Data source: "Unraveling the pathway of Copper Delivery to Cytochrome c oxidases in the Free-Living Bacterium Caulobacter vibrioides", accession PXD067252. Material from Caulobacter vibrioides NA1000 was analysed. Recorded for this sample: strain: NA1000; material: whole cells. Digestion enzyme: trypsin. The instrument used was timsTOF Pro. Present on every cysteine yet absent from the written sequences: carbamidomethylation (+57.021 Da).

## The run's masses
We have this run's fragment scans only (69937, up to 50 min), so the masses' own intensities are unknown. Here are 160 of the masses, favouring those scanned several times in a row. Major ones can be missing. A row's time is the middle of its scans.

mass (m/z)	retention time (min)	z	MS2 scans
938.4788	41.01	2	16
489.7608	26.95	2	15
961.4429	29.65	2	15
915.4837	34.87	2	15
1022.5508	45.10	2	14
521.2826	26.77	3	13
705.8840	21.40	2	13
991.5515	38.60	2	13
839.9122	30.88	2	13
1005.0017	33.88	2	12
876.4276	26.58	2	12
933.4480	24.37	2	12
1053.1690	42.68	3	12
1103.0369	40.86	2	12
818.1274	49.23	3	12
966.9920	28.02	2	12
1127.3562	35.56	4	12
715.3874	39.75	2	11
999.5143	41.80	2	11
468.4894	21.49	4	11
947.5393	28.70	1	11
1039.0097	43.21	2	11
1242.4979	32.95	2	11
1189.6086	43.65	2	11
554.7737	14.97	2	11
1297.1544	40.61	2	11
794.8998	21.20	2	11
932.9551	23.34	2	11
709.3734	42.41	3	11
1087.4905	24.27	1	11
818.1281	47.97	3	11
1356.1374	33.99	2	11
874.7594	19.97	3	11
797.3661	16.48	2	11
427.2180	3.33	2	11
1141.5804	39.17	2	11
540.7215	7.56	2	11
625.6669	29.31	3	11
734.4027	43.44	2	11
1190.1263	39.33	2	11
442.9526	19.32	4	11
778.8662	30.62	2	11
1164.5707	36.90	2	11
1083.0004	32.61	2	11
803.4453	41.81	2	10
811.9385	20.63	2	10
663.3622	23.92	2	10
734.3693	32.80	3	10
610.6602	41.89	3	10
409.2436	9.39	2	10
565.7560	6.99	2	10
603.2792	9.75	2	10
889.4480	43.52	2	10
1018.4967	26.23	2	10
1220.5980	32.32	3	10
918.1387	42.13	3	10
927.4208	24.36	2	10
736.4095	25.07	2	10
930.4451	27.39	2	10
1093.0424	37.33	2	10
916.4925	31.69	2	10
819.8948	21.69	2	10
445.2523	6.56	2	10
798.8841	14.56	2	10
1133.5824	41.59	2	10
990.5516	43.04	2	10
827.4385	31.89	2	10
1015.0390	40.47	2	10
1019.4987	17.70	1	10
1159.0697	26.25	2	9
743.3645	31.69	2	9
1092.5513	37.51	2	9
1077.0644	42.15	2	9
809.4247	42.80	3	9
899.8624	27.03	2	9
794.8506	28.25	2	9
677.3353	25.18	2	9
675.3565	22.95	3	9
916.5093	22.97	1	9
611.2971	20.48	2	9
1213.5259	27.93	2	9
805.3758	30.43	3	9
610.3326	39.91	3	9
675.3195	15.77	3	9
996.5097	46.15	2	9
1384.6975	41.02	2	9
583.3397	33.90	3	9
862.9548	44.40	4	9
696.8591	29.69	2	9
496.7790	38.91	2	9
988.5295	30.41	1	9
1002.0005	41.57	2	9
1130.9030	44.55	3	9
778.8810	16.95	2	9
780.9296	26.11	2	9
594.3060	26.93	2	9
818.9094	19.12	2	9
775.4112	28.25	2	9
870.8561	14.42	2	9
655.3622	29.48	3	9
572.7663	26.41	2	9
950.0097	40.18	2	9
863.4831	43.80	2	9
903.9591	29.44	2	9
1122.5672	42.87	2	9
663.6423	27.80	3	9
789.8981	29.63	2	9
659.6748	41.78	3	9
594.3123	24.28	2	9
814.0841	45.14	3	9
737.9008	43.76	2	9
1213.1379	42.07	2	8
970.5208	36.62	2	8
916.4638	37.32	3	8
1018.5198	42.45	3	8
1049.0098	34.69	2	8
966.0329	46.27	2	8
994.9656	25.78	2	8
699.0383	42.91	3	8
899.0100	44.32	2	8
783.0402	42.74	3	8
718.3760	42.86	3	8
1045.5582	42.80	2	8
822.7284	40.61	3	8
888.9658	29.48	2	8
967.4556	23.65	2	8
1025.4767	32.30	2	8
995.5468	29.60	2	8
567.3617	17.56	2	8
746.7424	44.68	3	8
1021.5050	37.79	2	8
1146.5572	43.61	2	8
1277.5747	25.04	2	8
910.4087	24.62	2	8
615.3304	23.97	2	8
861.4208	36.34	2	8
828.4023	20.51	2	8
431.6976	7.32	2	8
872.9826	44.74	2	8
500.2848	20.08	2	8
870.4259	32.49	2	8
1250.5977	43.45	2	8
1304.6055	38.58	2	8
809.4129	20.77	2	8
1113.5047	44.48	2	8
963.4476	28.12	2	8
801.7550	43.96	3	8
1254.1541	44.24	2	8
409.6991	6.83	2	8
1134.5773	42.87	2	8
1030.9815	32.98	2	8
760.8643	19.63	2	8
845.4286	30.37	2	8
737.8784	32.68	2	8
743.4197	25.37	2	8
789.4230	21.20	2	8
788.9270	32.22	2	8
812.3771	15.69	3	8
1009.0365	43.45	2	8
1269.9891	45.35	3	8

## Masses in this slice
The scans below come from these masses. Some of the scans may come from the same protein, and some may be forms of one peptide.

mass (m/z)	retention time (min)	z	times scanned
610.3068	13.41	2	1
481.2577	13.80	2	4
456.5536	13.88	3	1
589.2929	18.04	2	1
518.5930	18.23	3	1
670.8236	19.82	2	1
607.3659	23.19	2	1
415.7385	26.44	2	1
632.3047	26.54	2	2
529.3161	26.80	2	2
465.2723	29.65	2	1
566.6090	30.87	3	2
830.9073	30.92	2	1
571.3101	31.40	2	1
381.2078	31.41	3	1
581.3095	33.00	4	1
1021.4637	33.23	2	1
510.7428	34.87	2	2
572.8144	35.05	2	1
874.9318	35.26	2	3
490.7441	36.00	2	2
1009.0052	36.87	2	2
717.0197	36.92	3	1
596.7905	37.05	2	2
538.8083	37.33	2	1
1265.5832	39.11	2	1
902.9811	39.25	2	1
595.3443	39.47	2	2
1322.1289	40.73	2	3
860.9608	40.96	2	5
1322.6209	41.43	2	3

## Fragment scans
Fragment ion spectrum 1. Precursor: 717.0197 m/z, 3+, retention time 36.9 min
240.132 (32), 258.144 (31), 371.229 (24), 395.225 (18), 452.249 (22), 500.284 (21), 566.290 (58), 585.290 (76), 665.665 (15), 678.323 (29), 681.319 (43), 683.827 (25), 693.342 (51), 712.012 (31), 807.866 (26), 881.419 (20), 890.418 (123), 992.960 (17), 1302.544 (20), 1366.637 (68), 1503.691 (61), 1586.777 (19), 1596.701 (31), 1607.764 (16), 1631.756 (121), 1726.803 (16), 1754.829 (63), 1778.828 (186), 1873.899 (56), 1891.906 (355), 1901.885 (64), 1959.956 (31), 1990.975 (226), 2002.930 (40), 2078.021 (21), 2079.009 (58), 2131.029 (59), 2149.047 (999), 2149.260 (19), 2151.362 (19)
Possible sequences:
#1 ASVLFQHRDDWIDNGFTK - 99%
From: TonB-dependent receptor (CCNA_02048, A0A0H3C9P0)
Assignments: 2149.047: precursor, 1891.906: y15, 1990.975: y16, 1778.828: y14, 1631.756: y13, 585.290: b10(2+), 1366.637: y11, 1901.885: b16, 1754.829: b15, 1503.691: y12, 566.290: y5, 1873.899: y15-H2O, 693.342: y17(3+), 681.319: y6, 2002.930: b17, 240.132: b3-H2O, 258.144: b3, 678.323: b11(2+), 807.866: y13-NH3(2+), 683.827: y11(2+), 371.229: b4, 452.249: y4, 2078.021: y17, 500.284: b5-H2O, 881.419: y14-NH3(2+), 395.225: y3, 992.960: b17-H2O(2+)

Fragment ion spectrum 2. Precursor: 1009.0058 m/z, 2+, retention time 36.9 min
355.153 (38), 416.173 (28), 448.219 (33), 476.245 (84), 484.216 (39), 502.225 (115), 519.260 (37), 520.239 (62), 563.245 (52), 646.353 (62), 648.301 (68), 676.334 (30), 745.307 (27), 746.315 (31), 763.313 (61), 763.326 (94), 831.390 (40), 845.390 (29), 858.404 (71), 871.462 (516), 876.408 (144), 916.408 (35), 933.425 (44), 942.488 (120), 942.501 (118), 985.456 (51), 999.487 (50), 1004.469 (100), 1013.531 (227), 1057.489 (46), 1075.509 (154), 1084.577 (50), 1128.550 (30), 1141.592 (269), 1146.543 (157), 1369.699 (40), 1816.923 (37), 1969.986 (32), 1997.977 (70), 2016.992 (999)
Possible sequences:
#1 EAFTAQDIGAAAPQGLSDVR - 99%
From: Patatin family phospholipase domain protein (CCNA_02996, A0A0H3CAH3)
Assignments: 2016.992: precursor, 871.462: y8, 1141.592: y12, 1013.531: y10, 1146.543: b12, 1075.509: b11, 876.408: b8, 942.501: y9, 502.225: b5-H2O, 1004.469: b10, 763.326: b7, 476.245: y4, 858.404: b8-H2O, 648.301: b6, 646.353: y6, 520.239: b5, 1084.577: y11, 1057.489: b11-H2O, 933.425: b9, 1369.699: y14, 1816.923: y18, 916.408: b9-NH3, 448.219: internal-FTAQ, 745.307: b7-H2O

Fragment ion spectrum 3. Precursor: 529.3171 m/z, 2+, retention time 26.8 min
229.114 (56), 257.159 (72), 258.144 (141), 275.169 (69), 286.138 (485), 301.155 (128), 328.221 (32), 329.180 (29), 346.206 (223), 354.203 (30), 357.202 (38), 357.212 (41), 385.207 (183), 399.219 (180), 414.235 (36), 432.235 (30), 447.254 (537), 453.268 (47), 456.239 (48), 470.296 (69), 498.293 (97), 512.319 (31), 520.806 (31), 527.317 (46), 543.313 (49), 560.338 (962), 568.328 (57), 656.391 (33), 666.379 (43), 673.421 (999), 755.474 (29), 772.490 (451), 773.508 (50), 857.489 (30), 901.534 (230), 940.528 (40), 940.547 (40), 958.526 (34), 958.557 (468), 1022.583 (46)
Possible sequences:
#1 VGEVIITAQK - 99%
From: TonB-dependent receptor (CCNA_02048, A0A0H3C9P0)
Assignments: 673.421: y6, 560.338: y5, 447.254: y4, 286.138: b3, 958.557: y9, 772.490: y7, 901.534: y8, 346.206: y3, 385.207: b4, 258.144: a3, 498.293: b5, 257.159: y2-H2O, 275.169: y2, 470.296: a5, 543.313: y5-NH3, 357.212: a4, 940.547: y9-H2O, 414.235: internal-ITAQ, 656.391: y6-NH3, 328.221: internal-IIT, 520.806: precursor-NH3(2+), 329.180: y3-NH3

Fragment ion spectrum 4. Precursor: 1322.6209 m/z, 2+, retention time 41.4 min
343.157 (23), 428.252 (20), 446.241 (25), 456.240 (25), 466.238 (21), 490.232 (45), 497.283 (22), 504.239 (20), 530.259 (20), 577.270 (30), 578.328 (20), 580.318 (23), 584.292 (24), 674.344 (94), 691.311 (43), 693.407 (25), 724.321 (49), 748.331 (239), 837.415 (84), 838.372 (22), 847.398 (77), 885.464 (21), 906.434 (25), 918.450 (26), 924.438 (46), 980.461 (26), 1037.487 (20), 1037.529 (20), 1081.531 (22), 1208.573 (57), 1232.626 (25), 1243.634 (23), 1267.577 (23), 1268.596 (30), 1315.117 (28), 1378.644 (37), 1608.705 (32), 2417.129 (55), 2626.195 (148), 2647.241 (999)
Possible sequences:
#1 LN(+0.98)GAVFAYSIDDPQFSAVGGGSNSNR - 85%
From: TonB-dependent receptor (CCNA_02048, A0A0H3C9P0)
Assignments: 748.331: y8, 674.344: b7, 837.415: b8, 847.398: y9, 1208.573: y24(2+), 924.438: b9, 490.232: y4, 691.311: y7, 577.270: y5, 918.450: y10, 456.240: b5, 906.434: b9-H2O, 1267.577: b12, 428.252: a5, 1037.529: b10

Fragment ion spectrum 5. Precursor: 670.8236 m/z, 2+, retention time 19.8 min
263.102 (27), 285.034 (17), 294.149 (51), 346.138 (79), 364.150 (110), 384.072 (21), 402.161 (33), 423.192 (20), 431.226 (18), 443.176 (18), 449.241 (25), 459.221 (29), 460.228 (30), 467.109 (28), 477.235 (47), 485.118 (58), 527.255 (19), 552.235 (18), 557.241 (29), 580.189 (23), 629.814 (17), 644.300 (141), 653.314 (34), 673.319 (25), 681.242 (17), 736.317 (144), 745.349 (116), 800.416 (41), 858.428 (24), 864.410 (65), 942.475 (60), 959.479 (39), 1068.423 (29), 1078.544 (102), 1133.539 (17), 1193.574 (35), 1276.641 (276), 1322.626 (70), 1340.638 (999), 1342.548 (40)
Possible sequences:
#1 FDTIKPSEEM(+15.99)K - 99%
From: TonB-dependent receptor (CCNA_02048, A0A0H3C9P0)
Assignments: 1340.638: precursor, 736.317: y6, 364.150: b3, 1078.544: y9, 346.138: b3-H2O, 864.410: y7, 294.149: y2, 477.235: b4, 800.416: y7-CH4SO, 959.479: y8-H2O, 1193.574: y10, 459.221: b4-H2O, 263.102: b2, 449.241: a4, 423.192: y3, 443.176: internal-PSEE, 552.235: y4

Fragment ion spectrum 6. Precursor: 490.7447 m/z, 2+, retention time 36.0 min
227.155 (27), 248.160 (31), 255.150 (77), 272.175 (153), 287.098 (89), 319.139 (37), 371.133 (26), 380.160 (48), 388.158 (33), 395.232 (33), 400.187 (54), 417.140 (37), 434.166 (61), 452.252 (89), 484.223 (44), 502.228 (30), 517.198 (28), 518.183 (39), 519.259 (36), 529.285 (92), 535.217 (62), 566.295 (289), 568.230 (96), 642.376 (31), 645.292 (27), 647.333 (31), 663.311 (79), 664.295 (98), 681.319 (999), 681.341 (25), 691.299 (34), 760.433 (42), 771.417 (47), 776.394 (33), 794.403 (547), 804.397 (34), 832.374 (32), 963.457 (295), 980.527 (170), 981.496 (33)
Compared with scan 1, the neutral mass is about 1168.56 Da lighter. Shared peaks include scan 1's y3, y4, y5 and y6.
Possible sequences:
#1 WIDNGFTK - 99%
From: TonB-dependent receptor (CCNA_02048, A0A0H3C9P0)
Assignments: 681.319: y6, 794.403: y7, 566.295: y5, 272.175: a2, 664.295: y6-NH3, 452.252: y4, 287.098: internal-DNG, 663.311: y6-H2O, 434.166: internal-DNGF, 319.139: internal-NGF, 395.232: y3, 776.394: y7-H2O, 248.160: y2

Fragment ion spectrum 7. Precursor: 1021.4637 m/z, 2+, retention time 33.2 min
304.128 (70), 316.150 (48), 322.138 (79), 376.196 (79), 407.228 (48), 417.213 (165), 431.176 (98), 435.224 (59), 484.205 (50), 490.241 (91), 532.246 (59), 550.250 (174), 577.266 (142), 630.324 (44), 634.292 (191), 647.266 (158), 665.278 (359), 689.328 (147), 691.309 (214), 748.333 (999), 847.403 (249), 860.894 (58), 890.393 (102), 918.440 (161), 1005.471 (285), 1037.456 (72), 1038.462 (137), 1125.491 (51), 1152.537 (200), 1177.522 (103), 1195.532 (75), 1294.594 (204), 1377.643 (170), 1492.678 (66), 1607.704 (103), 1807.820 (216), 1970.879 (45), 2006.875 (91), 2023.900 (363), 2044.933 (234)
Relative to scan 4, the neutral mass is about 602.31 Da lighter. The peaks in common include that scan's y4, y5, y7, y8, y9 and y10. Shifted by that mass: that scan's b10 to 435.224 (b4 here), b12 to 665.278 (b6 here).
Possible sequences:
#1 AYSIDDPQFSAVGGGSNSNR - 99%
From: TonB-dependent receptor (CCNA_02048, A0A0H3C9P0)
Assignments: 748.333: y8, 665.278: b6, 1005.471: y11, 847.403: y9, 1807.820: y18, 691.309: y7, 1294.594: b12, 1152.537: y12, 634.292: y6, 550.250: b5, 1377.643: y14, 417.213: b4-H2O, 918.440: y10, 647.266: b6-H2O, 689.328: y14(2+), 577.266: y5, 1177.522: b11-H2O, 1607.704: y16, 890.393: b8, 431.176: internal-SIDD, 490.241: y4, 322.138: b3, 376.196: y3, 1195.532: b11, 1037.456: b9, 304.128: b3-H2O, 1492.678: y15, 435.224: b4, 532.246: b5-H2O, 860.894: y17(2+), 407.228: a4, 316.150: internal-SID, 1970.879: y19, 630.324: internal-PQFSAV

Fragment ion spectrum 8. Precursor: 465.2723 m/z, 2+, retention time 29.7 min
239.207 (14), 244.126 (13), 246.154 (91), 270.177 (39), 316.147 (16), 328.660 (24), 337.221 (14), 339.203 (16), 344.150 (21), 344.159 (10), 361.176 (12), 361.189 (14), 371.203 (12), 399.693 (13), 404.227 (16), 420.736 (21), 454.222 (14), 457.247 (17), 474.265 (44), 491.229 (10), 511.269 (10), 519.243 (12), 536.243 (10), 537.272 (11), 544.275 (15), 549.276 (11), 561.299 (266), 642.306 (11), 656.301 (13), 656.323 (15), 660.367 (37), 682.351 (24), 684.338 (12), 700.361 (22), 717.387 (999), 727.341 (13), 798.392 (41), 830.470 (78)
Possible sequences:
#1 VIGVSIDAR - 99%
From: TonB-dependent receptor (CCNA_02048, A0A0H3C9P0)
Assignments: 717.387: y7, 561.299: y5, 246.154: y2, 830.470: y8, 474.265: y4, 270.177: b3, 660.367: y6, 700.361: y7-NH3, 457.247: y4-NH3, 316.147: internal-SID, 544.275: y5-NH3, 361.189: y3, 244.126: internal-GVS, 344.159: y3-NH3

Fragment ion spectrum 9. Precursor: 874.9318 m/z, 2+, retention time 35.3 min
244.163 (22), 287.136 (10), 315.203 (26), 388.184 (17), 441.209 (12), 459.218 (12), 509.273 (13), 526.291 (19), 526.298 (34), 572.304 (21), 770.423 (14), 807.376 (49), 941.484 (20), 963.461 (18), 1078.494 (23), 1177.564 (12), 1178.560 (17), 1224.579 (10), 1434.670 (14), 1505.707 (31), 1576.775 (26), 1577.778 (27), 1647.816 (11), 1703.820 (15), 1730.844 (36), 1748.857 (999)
Possible sequences:
#1 TASGAALVDGNPFPNAPK with a sodium ion in place of a proton (+21.982 Da); the site is not settled - 90%
From: TonB-dependent receptor (CCNA_02048, A0A0H3C9P0)
Assignments: 1748.857: precursor, 526.298: y5, 1505.707: b16, 1577.778: y16 M+1, 1576.775: y16, 315.203: y3, 1078.494: y10, 244.163: y2, 572.304: b7, 941.484: y9, 388.184: b5, 1178.560: y11 M+1, 1434.670: b15, 770.423: y7, 509.273: y5-NH3, 459.218: b6, 441.209: b6-H2O, 1177.564: y11, 1647.816: y17, 287.136: internal-ASGA

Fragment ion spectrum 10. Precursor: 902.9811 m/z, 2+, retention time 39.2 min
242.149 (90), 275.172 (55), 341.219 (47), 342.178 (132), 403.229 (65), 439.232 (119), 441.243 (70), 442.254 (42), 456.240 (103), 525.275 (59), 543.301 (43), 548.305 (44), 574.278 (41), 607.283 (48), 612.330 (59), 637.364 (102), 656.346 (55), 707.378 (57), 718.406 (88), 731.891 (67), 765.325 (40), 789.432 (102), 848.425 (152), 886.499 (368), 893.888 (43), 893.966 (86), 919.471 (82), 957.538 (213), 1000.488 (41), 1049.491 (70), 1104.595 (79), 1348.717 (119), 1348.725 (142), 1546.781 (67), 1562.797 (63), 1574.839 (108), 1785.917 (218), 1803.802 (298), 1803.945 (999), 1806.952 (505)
Possible sequences:
#1 IQTNPFFAPATTLQQK - 99%
From: TonB-dependent receptor (CCNA_02048, A0A0H3C9P0)
Assignments: 886.499: y8, 957.538: y9, 848.425: b7, 1348.725: y12, 439.232: b4-H2O, 789.432: y7, 242.149: b2, 718.406: y6, 893.966: precursor-H2O(2+), 919.471: b8, 1104.595: y10, 731.891: y13(2+), 1546.781: y14-NH3, 403.229: y3, 275.172: y2

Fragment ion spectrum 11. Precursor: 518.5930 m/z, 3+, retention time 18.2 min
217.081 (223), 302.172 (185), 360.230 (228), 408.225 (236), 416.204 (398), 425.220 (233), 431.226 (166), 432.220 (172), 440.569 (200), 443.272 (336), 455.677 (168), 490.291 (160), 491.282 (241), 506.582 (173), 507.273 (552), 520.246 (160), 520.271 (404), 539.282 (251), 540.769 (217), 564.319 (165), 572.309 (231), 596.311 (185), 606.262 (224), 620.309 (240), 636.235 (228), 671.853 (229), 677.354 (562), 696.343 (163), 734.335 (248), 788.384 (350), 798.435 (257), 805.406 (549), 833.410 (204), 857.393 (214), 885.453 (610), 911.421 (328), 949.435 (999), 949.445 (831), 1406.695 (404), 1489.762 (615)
Against scan 5, this peptide measures about 213.12 Da heavier. Moved by the same mass: scan 5's y2 to 507.273 (y4 here), y6 to 949.445 (y8 here), y10 to 1406.695 (y12 here).
Possible sequences:
#1 FDTIKPSEEM(+15.99)KGR - 90%
From: TonB-dependent receptor (CCNA_02048, A0A0H3C9P0)
Assignments: 949.445: y8, 507.273: y4, 1406.695: y12, 443.272: y4-CH4SO, 539.282: y9(2+), 360.230: y3, 431.226: y11(3+)

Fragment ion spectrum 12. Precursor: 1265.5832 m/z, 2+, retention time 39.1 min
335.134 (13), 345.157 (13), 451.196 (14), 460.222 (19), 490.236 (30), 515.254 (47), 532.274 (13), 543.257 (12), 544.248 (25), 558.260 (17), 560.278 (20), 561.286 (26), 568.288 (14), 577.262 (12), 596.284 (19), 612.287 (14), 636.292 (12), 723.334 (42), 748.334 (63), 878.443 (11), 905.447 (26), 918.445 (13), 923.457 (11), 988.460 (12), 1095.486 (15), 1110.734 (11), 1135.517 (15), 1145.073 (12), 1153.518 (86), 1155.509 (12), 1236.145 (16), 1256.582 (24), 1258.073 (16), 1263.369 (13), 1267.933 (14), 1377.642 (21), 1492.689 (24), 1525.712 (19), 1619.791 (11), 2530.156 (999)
Relative to scan 7, this peptide measures about 488.24 Da heavier. Recurring here: scan 7's y4, y5, y8, y10, y14 and y15. Moved by the same mass: that scan's b4 to 923.457 (b9 here), b6 to 1153.518 (b11 here), b9 to 1525.712 (b14 here).
Possible sequences:
#1 NGAVFAYSIDDPQFSAVGGGSNSNR - 90%
From: TonB-dependent receptor (CCNA_02048, A0A0H3C9P0)
Assignments: 2530.156: precursor, 1153.518: b11, 748.334: y8, 723.334: b7, 490.236: y4, 905.447: b9-H2O, 1492.689: y15, 1256.582: precursor-H2O(2+), 1377.642: y14, 560.278: b6, 460.222: internal-PQFS, 1525.712: b14, 1135.517: b11-H2O, 918.445: y10, 577.262: y5, 988.460: y11-NH3, 543.257: b6-NH3, 923.457: b9

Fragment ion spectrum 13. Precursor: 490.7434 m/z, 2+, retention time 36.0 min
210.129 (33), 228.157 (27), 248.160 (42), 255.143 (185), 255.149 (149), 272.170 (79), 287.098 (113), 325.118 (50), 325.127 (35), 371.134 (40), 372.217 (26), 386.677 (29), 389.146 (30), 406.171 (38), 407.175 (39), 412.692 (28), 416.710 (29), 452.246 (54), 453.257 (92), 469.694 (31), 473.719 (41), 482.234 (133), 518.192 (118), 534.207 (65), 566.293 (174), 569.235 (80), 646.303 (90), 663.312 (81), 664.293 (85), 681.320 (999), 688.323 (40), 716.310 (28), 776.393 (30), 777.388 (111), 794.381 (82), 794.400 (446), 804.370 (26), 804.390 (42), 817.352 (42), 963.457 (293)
Same precursor as scan 6 and at about the same time. The peaks in common include scan 6's y2, y4, y5, y6 and y7.
Possible sequences:
#1 WIDNGFTK - 99%
From: TonB-dependent receptor (CCNA_02048, A0A0H3C9P0)
Assignments: 681.320: y6, 794.400: y7, 566.293: y5, 482.234: precursor-NH3(2+), 287.098: internal-DNG, 664.293: y6-NH3, 663.312: y6-H2O, 569.235: b5-NH3, 452.246: y4, 248.160: y2, 817.352: b7-NH3, 776.393: y7-H2O, 716.310: b6-NH3

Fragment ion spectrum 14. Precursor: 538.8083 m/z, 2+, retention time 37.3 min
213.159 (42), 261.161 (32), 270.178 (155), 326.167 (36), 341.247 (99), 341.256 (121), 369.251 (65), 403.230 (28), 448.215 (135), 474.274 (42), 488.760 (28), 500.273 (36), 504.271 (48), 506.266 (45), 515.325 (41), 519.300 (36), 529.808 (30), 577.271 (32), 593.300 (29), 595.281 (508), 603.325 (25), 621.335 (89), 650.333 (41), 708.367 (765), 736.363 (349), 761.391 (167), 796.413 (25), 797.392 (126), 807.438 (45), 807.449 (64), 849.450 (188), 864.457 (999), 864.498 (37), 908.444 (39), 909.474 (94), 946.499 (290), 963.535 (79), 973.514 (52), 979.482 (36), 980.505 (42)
Relative to scan 8, this peptide measures about 147.07 Da heavier. Shared peaks include that scan's b3. Moved by the same mass: that scan's y4 to 621.335 (y5 here), y5 to 708.367 (y6 here), y6 to 807.438 (y7 here), y7 to 864.457 (y8 here).
Possible sequences:
#1 VIGVSIDARF - 90%
From: TonB-dependent receptor (CCNA_02048, A0A0H3C9P0)
Assignments: 864.457: y8, 708.367: y6, 270.178: b3, 341.256: a4, 621.335: y5, 369.251: b4, 807.438: y7, 213.159: b2, 529.808: precursor-H2O(2+), 603.325: y5-H2O

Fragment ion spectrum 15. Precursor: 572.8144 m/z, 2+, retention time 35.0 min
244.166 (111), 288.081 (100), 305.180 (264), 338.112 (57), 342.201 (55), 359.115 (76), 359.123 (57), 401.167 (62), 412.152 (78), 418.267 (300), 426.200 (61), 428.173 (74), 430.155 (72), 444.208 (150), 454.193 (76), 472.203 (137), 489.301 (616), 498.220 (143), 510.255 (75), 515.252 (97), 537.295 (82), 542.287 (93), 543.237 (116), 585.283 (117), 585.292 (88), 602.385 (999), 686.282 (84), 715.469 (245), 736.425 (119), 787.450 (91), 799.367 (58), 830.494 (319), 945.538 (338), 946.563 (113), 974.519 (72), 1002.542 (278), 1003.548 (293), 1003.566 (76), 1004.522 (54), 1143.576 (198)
Possible sequences:
#1 AAGDDILALSAK - 99%
From: TonB-dependent receptor (CCNA_02048, A0A0H3C9P0)
Assignments: 602.385: y6, 489.301: y5, 830.494: y8, 418.267: y4, 1003.548: y10 M+1, 1002.542: y10, 305.180: y3, 715.469: y7, 543.237: b6, 288.081: internal-GDD, 537.295: y11(2+), 359.115: internal-AGDD, 430.155: b5, 401.167: internal-GDDI, 342.201: internal-DIL

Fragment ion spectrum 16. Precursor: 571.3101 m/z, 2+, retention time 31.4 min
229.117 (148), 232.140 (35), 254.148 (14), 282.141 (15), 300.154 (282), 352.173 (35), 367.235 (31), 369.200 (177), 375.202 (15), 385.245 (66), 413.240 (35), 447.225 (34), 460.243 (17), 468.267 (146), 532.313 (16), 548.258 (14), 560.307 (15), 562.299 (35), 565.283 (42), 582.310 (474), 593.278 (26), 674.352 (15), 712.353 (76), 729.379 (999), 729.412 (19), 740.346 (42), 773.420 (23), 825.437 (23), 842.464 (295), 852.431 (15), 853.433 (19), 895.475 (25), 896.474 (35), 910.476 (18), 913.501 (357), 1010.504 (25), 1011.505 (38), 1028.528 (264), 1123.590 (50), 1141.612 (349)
Possible sequences:
#1 LDALFNVHGR - 99%
From: TonB-dependent receptor (CCNA_02048, A0A0H3C9P0)
Assignments: 729.379: y6, 582.310: y5, 913.501: y8, 1141.612: precursor, 842.464: y7, 300.154: b3, 1028.528: y9, 369.200: y3, 229.117: b2, 468.267: y4, 712.353: y6-NH3, 385.245: a4, 565.283: y5-NH3, 1011.505: y9-NH3, 562.299: precursor-H2O(2+), 413.240: b4, 232.140: y2, 896.474: y8-NH3, 352.173: y3-NH3, 447.225: b8-NH3(2+), 773.420: b7, 825.437: y7-NH3, 910.476: b8, 532.313: a5, 560.307: b5, 674.352: b6, 375.202: internal-LFN

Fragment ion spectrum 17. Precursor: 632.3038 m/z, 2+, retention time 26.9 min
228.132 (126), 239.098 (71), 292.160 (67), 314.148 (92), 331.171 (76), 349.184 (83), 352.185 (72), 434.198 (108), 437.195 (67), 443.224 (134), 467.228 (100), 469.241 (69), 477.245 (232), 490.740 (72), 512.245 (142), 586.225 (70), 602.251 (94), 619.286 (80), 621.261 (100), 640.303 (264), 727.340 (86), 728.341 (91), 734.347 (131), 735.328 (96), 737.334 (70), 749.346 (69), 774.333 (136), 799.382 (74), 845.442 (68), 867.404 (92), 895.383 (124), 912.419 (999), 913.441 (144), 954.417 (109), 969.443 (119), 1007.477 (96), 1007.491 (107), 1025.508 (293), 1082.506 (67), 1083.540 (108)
Possible sequences:
#1 YKGYGASANIGY - 99%
From: TonB-dependent receptor (CCNA_02048, A0A0H3C9P0)
Assignments: 912.419: b9, 1025.508: b10, 640.303: b6, 512.245: b4, 734.347: y8-H2O, 228.132: internal-NI, 895.383: b9-NH3, 954.417: y10-H2O, 1007.491: b10-H2O, 735.328: y8-NH3, 727.340: b7, 349.184: b3, 331.171: b3-H2O, 352.185: y3, 239.098: y2, 292.160: b2, 1082.506: b11

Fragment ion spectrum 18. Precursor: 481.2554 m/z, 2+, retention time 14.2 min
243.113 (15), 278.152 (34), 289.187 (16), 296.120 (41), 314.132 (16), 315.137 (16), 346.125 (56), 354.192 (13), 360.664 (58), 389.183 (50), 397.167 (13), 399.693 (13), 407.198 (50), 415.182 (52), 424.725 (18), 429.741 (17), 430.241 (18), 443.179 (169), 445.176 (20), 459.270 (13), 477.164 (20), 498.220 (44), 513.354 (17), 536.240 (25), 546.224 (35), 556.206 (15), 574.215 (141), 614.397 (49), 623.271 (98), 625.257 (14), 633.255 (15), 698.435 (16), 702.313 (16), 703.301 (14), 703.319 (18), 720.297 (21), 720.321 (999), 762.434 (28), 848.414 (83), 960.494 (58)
Possible sequences:
#1 IKPSEEMK - 99%
From: TonB-dependent receptor (CCNA_02048, A0A0H3C9P0)
Assignments: 720.321: y6, 443.179: internal-PSEE, 574.215: internal-PSEEM, 623.271: y5, 848.414: y7, 360.664: y6(2+), 346.125: internal-SEE, 389.183: y3-H2O, 407.198: y3, 278.152: y2, 536.240: y4, 477.164: internal-SEEM, 314.132: internal-PSE, 702.313: y6-H2O, 703.301: y6-NH3, 399.693: b7-NH3(2+)

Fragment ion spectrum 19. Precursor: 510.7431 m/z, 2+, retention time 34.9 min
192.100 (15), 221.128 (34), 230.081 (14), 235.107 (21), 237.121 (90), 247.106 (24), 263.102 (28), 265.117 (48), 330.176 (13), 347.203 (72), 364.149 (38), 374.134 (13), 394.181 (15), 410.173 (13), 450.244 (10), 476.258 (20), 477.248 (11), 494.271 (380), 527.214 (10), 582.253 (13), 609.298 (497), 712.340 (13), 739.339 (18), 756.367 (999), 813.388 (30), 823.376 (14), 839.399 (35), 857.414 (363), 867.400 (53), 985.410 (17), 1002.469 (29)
Possible sequences:
#1 YTFDFTAR - 99%
From: TonB-dependent receptor (CCNA_02048, A0A0H3C9P0)
Assignments: 756.367: y6, 609.298: y5, 494.271: y4, 857.414: y7, 237.121: a2, 347.203: y3, 265.117: b2, 364.149: internal-TFD, 839.399: y7-H2O, 263.102: internal-FD, 247.106: b2-H2O, 235.107: internal-FD-CO, 476.258: y4-H2O, 739.339: y6-NH3, 410.173: internal-FDF, 330.176: y3-NH3, 477.248: y4-NH3, 527.214: b4

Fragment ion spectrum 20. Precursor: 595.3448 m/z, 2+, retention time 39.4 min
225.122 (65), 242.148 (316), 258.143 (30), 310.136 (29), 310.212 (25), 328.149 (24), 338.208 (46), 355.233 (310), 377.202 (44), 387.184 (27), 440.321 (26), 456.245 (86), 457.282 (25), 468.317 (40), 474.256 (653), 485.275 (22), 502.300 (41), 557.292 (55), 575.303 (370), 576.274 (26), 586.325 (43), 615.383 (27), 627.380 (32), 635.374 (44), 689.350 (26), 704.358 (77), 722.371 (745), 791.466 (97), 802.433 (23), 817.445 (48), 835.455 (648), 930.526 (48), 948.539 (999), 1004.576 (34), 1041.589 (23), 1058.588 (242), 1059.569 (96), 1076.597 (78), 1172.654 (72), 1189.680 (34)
Possible sequences:
#1 LQLLFTPTEK - 99%
From: TonB-dependent receptor (CCNA_02048, A0A0H3C9P0)
Assignments: 948.539: y8, 722.371: y6, 474.256: y4, 835.455: y7, 575.303: y5, 242.148: b2, 355.233: b3, 1058.588: y9-H2O, 1059.569: y9-NH3, 456.245: y4-H2O, 1076.597: y9, 704.358: y6-H2O, 225.122: b2-NH3, 557.292: y5-H2O, 817.445: y7-H2O, 930.526: y8-H2O, 338.208: b3-NH3, 377.202: y3, 502.300: internal-QLLF, 468.317: b4, 1189.680: precursor, 258.143: y2-H2O, 310.136: internal-PTE-H2O, 615.383: b5, 440.321: a4, 328.149: internal-PTE

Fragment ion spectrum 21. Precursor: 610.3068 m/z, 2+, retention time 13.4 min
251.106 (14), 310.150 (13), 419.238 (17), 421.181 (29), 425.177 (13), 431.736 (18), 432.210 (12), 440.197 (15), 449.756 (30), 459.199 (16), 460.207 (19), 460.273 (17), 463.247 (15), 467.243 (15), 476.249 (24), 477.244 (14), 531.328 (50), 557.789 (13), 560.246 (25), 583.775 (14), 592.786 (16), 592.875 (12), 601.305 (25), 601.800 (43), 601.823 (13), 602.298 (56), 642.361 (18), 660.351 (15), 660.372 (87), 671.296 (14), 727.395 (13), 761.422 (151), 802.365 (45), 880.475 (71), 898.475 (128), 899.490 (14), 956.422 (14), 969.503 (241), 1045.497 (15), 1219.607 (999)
Possible sequences:
#1 SYAHTEIKDR - 99%
From: TonB-dependent receptor (CCNA_02048, A0A0H3C9P0)
Assignments: 1219.607: precursor, 969.503: y8, 761.422: y6, 898.475: y7, 660.372: y5, 880.475: y7-H2O, 602.298: precursor-NH3(2+) M+1, 531.328: y4, 802.365: b7, 601.800: precursor-NH3(2+), 560.246: b5, 601.305: precursor-H2O(2+), 476.249: y8-H2O(2+), 642.361: y5-H2O, 459.199: b4, 1045.497: b9, 251.106: b2, 557.789: y9-H2O(2+), 310.150: internal-AHT

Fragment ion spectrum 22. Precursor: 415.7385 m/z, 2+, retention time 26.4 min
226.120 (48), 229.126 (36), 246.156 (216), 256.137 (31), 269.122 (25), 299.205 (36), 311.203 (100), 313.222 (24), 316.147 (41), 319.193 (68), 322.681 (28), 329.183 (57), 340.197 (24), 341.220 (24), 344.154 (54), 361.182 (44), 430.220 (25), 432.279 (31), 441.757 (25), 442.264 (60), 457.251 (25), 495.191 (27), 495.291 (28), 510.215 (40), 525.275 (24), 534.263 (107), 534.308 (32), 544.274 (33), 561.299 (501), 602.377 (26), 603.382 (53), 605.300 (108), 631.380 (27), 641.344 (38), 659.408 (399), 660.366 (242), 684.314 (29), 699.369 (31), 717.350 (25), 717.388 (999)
Compared with scan 8, the neutral mass is about 99.07 Da lighter. Recurring here: scan 8's y2, y3, y5, y6 and y7.
Possible sequences:
#1 IGVSIDAR - 99%
From: TonB-dependent receptor (CCNA_02048, A0A0H3C9P0)
Assignments: 717.388: y7, 561.299: y5, 660.366: y6, 246.156: y2, 344.154: y3-NH3, 361.182: y3, 316.147: internal-SID, 544.274: y5-NH3

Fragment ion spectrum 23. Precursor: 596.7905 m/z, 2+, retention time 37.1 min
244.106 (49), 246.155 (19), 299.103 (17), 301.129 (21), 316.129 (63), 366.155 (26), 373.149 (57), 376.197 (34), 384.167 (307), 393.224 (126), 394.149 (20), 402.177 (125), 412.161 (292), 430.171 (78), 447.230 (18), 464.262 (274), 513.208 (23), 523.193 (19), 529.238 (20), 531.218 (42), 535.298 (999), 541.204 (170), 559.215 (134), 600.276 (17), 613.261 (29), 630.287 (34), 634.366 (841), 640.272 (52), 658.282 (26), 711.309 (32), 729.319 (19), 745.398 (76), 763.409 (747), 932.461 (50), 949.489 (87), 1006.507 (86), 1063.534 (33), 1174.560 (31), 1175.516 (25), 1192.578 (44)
Possible sequences:
#1 EGGWEVAAFAR - 99%
From: TonB-dependent receptor (CCNA_02048, A0A0H3C9P0)
Assignments: 535.298: y5, 634.366: y6, 763.409: y7, 412.161: b4-H2O, 464.262: y4, 541.204: b5-H2O, 559.215: b5, 393.224: y3, 402.177: a4, 949.489: y8, 1006.507: y9, 430.171: b4, 745.398: y7-H2O, 316.129: internal-WE, 373.149: internal-GWE, 640.272: b6-H2O, 932.461: y8-NH3, 244.106: internal-GW, 1192.578: precursor, 531.218: a5, 376.197: y3-NH3, 630.287: a6, 1063.534: y10, 711.309: b7-H2O, 658.282: b6, 301.129: internal-GGW, 246.155: y2, 729.319: b7, 447.230: y4-NH3

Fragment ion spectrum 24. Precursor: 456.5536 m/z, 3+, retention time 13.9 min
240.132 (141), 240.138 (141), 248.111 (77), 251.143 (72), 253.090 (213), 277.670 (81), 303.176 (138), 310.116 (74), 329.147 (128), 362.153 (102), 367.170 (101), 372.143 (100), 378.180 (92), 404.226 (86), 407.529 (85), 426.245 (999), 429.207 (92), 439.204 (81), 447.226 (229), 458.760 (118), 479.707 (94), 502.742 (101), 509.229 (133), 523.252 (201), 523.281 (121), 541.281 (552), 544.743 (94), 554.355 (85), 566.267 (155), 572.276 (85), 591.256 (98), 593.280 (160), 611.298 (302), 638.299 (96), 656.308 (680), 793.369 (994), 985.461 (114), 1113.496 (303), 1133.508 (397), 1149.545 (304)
Possible sequences:
#1 FAQEVHDHTAGR - 99%
From: Patatin family phospholipase domain protein (CCNA_02996, A0A0H3CAH3)
Assignments: 793.369: y7, 656.308: y6, 541.281: y5, 1149.545: y10, 566.267: y10-H2O(2+), 303.176: y3, 329.147: internal-AQE, 367.170: internal-HTAG, 638.299: y6-H2O, 404.226: y4, 407.529: y11(3+)

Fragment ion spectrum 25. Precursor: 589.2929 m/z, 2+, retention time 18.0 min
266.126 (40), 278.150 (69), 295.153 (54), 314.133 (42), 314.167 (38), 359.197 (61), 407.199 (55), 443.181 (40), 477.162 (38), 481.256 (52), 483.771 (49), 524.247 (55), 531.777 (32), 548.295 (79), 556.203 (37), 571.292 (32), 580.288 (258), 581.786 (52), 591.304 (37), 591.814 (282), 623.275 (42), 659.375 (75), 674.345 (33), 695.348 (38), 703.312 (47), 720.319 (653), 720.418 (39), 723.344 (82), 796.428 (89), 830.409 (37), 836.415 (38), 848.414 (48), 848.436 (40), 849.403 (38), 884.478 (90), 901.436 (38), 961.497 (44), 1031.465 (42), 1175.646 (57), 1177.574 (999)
Against scan 18, this peptide measures about 216.08 Da heavier. Recurring here: scan 18's y2, y3, y5, y6 and y7.
Possible sequences:
#1 DTIKPSEEMK - 99%
From: TonB-dependent receptor (CCNA_02048, A0A0H3C9P0)
Assignments: 1177.574: precursor, 720.319: y6, 580.288: precursor-H2O(2+), 278.150: y2, 407.199: y3, 481.256: y8(2+), 848.414: y7, 961.497: y8, 623.275: y5, 314.133: internal-PSE, 1031.465: b9, 477.162: internal-SEEM, 830.409: y7-H2O, 531.777: y9(2+)

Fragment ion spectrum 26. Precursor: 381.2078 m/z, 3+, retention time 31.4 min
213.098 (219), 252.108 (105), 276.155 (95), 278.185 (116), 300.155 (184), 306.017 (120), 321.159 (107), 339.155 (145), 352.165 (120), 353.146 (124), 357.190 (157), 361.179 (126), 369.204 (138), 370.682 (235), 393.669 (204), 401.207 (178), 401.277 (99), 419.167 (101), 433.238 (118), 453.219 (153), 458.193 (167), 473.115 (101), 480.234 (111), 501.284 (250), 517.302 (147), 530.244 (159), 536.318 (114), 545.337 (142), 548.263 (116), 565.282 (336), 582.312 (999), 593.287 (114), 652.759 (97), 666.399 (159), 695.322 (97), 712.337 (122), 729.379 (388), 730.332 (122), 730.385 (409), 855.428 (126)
The same neutral mass as scan 16, at another charge and at about the same time. The peaks in common include that scan's b3, y3, y5 and y6.
Possible sequences:
#1 LDALFNVHGR - 90%
From: TonB-dependent receptor (CCNA_02048, A0A0H3C9P0)
Assignments: 582.312: y5, 729.379: y6, 565.282: y5-NH3, 300.155: b3, 369.204: y3

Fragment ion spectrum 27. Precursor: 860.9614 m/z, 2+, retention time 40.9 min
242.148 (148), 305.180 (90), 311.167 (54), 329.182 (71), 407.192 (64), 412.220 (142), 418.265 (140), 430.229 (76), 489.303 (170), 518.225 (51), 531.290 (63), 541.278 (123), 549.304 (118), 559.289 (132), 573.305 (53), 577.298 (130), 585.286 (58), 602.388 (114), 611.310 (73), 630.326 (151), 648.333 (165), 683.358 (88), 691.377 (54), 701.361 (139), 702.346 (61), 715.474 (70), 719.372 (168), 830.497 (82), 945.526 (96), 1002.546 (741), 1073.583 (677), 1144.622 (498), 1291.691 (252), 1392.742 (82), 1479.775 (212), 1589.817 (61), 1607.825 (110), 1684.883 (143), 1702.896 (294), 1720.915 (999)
Relative to scan 15, the neutral mass is about 576.29 Da heavier. Shared peaks include that scan's y3, y4, y5, y6, y7, y8 and y10.
Possible sequences:
#1 LQSTFAAGDDILALSAK - 99%
From: TonB-dependent receptor (CCNA_02048, A0A0H3C9P0)
Assignments: 1720.915: precursor, 1002.546: y10, 1073.583: y11, 1144.622: y12, 1291.691: y13, 1479.775: y15, 489.303: y5, 719.372: b7, 648.333: b6, 630.326: b6-H2O, 242.148: b2, 412.220: b4-H2O, 418.265: y4, 701.361: b7-H2O, 559.289: b5-H2O, 577.298: b5, 549.304: a5, 602.388: y6, 1607.825: y16, 945.526: y9, 305.180: y3, 1392.742: y14, 830.497: y8, 430.229: b4, 329.182: b3, 715.474: y7, 407.192: internal-STFA, 1589.817: y16-H2O, 702.346: b7-NH3, 691.377: a7

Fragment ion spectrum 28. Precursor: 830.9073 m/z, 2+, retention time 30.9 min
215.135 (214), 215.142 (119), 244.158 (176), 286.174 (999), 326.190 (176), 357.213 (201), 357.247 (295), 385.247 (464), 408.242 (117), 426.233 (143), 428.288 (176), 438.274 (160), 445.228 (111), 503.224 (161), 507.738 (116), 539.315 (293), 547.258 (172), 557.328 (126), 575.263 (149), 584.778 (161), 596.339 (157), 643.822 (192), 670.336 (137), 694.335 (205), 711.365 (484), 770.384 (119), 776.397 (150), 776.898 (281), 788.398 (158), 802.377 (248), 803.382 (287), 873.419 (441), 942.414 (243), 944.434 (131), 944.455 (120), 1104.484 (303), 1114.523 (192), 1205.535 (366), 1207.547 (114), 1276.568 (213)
Possible sequences:
#1 TLAVATCAACT(-18.01)VTDPK - 35%
#2 TLAVATCAACTVT(-18.01)DPK - 35%
#3 TLAVATCAACTVTD(-18.01)PK - 15%
From: TonB-dependent receptor (CCNA_02048, A0A0H3C9P0)
Assignments (best match): 286.174: b3, 385.247: b4, 873.419: y8, 1205.535: y11, 1104.484: y10, 539.315: b6-H2O, 802.377: y7, 1276.568: y12, 438.274: b5-H2O, 788.398: b8, 557.328: b6, 944.455: y9, 215.142: b2, 770.384: b8-H2O

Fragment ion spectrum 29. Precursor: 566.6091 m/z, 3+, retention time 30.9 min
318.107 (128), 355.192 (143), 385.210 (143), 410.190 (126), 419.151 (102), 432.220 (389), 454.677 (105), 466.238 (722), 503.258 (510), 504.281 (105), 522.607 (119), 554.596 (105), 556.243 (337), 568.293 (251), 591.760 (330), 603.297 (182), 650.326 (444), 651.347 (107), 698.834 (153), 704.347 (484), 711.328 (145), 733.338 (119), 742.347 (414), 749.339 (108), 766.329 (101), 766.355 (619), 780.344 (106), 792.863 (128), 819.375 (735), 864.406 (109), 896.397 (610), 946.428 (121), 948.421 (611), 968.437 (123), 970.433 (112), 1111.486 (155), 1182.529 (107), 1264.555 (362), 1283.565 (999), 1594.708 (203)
Possible sequences:
#1 LTSITAYEN(+0.98)THGFSR - 99%
From: TonB-dependent receptor (CCNA_02048, A0A0H3C9P0)
Assignments: 1283.565: y11, 819.375: y7, 466.238: y4, 948.421: y8, 704.347: y6, 742.347: y13(2+), 556.243: y9(2+), 591.760: y10(2+), 603.297: y5, 1111.486: y9, 698.834: y12(2+), 792.863: y14(2+), 410.190: y7(2+), 733.338: y13-H2O(2+), 1182.529: y10

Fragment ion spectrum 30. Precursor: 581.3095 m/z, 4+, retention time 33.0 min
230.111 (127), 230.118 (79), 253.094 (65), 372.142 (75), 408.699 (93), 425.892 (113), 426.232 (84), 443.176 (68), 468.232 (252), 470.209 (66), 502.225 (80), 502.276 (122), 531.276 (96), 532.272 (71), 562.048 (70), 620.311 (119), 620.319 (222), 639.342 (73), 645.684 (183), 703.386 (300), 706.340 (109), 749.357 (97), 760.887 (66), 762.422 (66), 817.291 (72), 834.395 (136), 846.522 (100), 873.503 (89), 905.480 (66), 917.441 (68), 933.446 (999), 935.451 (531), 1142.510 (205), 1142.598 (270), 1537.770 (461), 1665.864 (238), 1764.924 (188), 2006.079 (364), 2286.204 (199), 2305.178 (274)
Possible sequences:
#1 NTTAGIVKFDTIKPSEEMKGR - 99%
From: TonB-dependent receptor (CCNA_02048, A0A0H3C9P0)
Assignments: 933.446: y8, 1537.770: y13, 2006.079: y18, 1665.864: y14, 620.319: y5, 1764.924: y15, 645.684: y17(3+), 502.276: y18(4+), 425.892: y11(3+), 749.357: y6, 531.276: y9(2+), 639.342: b7-H2O, 443.176: internal-PSEE

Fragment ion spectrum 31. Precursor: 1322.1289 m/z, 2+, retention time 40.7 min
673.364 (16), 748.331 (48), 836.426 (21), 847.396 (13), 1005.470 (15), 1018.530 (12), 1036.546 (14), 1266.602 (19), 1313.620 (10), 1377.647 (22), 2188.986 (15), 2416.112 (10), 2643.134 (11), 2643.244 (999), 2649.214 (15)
Relative to scan 4, the neutral mass is about 0.98 Da lighter. The peaks in common include that scan's y8 and y9. Shifted by that mass: that scan's b7 to 673.364, b8 to 836.426, b10 to 1036.546, b12 to 1266.602.
Possible sequences:
#1 LNGAVFAYSIDDPQFSAVGGGSNSNR - 90%
From: TonB-dependent receptor (CCNA_02048, A0A0H3C9P0)
Assignments: 2643.244: precursor, 748.331: y8, 1377.647: y14, 836.426: b8, 1266.602: b12, 673.364: b7, 1005.470: y11, 2188.986: y21, 1036.546: b10, 847.396: y9, 1018.530: b10-H2O, 2416.112: y24, 1313.620: precursor-NH3(2+)

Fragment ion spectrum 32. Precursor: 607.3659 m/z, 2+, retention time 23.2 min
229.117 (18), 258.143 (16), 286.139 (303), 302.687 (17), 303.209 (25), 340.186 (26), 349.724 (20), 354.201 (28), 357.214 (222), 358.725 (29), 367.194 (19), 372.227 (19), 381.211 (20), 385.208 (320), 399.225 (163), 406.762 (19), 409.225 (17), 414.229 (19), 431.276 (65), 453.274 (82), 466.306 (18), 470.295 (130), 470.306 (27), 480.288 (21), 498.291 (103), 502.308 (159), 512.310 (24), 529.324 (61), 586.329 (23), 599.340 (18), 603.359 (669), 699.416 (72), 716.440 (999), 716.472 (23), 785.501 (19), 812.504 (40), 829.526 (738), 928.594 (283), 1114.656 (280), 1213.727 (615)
Against scan 3, the neutral mass is about 156.10 Da heavier. Shared peaks include that scan's b3, b4 and b5. Moved by the same mass: that scan's y2 to 431.276 (y3 here), y3 to 502.308 (y4 here), y4 to 603.359 (y5 here), y5 to 716.440 (y6 here), y6 to 829.526 (y7 here).
Possible sequences:
#1 VGEVIITAQKR - 99%
From: TonB-dependent receptor (CCNA_02048, A0A0H3C9P0)
Assignments: 716.440: y6, 829.526: y7, 603.359: y5, 1213.727: precursor, 385.208: b4, 286.139: b3, 928.594: y8, 1114.656: y10, 357.214: a4, 399.225: internal-GEVI, 502.308: y4, 470.295: a5, 498.291: b5, 699.416: y6-NH3, 431.276: y3, 529.324: y9(2+), 812.504: y7-NH3, 358.725: y6(2+), 303.209: y2, 586.329: y5-NH3, 480.288: b5-H2O, 349.724: y6-H2O(2+), 367.194: b4-H2O, 229.117: internal-EV, 258.143: a3

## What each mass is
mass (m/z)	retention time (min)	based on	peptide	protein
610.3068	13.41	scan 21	SYAHTEIKDR	TonB-dependent receptor (A0A0H3C9P0)
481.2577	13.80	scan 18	IKPSEEMK	TonB-dependent receptor (A0A0H3C9P0)
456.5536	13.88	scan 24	FAQEVHDHTAGR	Patatin family phospholipase domain protein (A0A0H3CAH3)
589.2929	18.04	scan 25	DTIKPSEEMK	TonB-dependent receptor (A0A0H3C9P0)
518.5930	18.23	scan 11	FDTIKPSEEM(+15.99)KGR	TonB-dependent receptor (A0A0H3C9P0)
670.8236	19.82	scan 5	FDTIKPSEEM(+15.99)K	TonB-dependent receptor (A0A0H3C9P0)
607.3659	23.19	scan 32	VGEVIITAQKR	TonB-dependent receptor (A0A0H3C9P0)
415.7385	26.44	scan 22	IGVSIDAR	TonB-dependent receptor (A0A0H3C9P0)
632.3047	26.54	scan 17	YKGYGASANIGY	TonB-dependent receptor (A0A0H3C9P0)
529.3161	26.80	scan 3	VGEVIITAQK	TonB-dependent receptor (A0A0H3C9P0)
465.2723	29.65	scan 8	VIGVSIDAR	TonB-dependent receptor (A0A0H3C9P0)
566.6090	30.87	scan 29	LTSITAYEN(+0.98)THGFSR	TonB-dependent receptor (A0A0H3C9P0)
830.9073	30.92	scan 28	TLAVATCAACT(-18.01)VTDPK (site uncertain)	TonB-dependent receptor (A0A0H3C9P0)
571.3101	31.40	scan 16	LDALFNVHGR	TonB-dependent receptor (A0A0H3C9P0)
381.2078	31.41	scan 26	LDALFNVHGR	TonB-dependent receptor (A0A0H3C9P0)
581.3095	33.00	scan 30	NTTAGIVKFDTIKPSEEMKGR	TonB-dependent receptor (A0A0H3C9P0)
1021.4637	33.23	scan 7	AYSIDDPQFSAVGGGSNSNR	TonB-dependent receptor (A0A0H3C9P0)
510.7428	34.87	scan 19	YTFDFTAR	TonB-dependent receptor (A0A0H3C9P0)
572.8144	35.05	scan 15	AAGDDILALSAK	TonB-dependent receptor (A0A0H3C9P0)
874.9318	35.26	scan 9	TASGAALVDGNPFPNAPK plus a sodium ion in place of a proton (+21.982 Da), site not determined	TonB-dependent receptor (A0A0H3C9P0)
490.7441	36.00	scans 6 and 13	WIDNGFTK	TonB-dependent receptor (A0A0H3C9P0)
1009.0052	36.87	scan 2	EAFTAQDIGAAAPQGLSDVR	Patatin family phospholipase domain protein (A0A0H3CAH3)
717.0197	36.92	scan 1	ASVLFQHRDDWIDNGFTK	TonB-dependent receptor (A0A0H3C9P0)
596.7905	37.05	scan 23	EGGWEVAAFAR	TonB-dependent receptor (A0A0H3C9P0)
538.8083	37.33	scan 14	VIGVSIDARF	TonB-dependent receptor (A0A0H3C9P0)
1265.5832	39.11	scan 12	NGAVFAYSIDDPQFSAVGGGSNSNR	TonB-dependent receptor (A0A0H3C9P0)
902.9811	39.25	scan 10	IQTNPFFAPATTLQQK	TonB-dependent receptor (A0A0H3C9P0)
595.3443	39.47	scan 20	LQLLFTPTEK	TonB-dependent receptor (A0A0H3C9P0)
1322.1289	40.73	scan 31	LNGAVFAYSIDDPQFSAVGGGSNSNR	TonB-dependent receptor (A0A0H3C9P0)
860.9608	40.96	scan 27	LQSTFAAGDDILALSAK	TonB-dependent receptor (A0A0H3C9P0)
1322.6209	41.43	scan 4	LN(+0.98)GAVFAYSIDDPQFSAVGGGSNSNR	TonB-dependent receptor (A0A0H3C9P0)

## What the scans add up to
- Scans 1, 3, 4, 5, 6, 7, 8, 9, 10, 11, 12, 13, 14, 15, 16, 17, 18, 19, 20, 21, 22, 23, 25, 26, 27, 28, 29, 30, 31 and 32: 27 peptides of TonB-dependent receptor (CCNA_02048, A0A0H3C9P0). These scans cover residues 38-48, 67-83, 157-177, 207-224, 239-258, 300-311, 318-332, 391-406, 524-549, 580-631, 681-691 and 717-726 of its 726 residues.
- Scans 2 and 24: 2 peptides of Patatin family phospholipase domain protein (CCNA_02996, A0A0H3CAH3). These scans cover residues 25-44 and 56-67 of its 397 residues.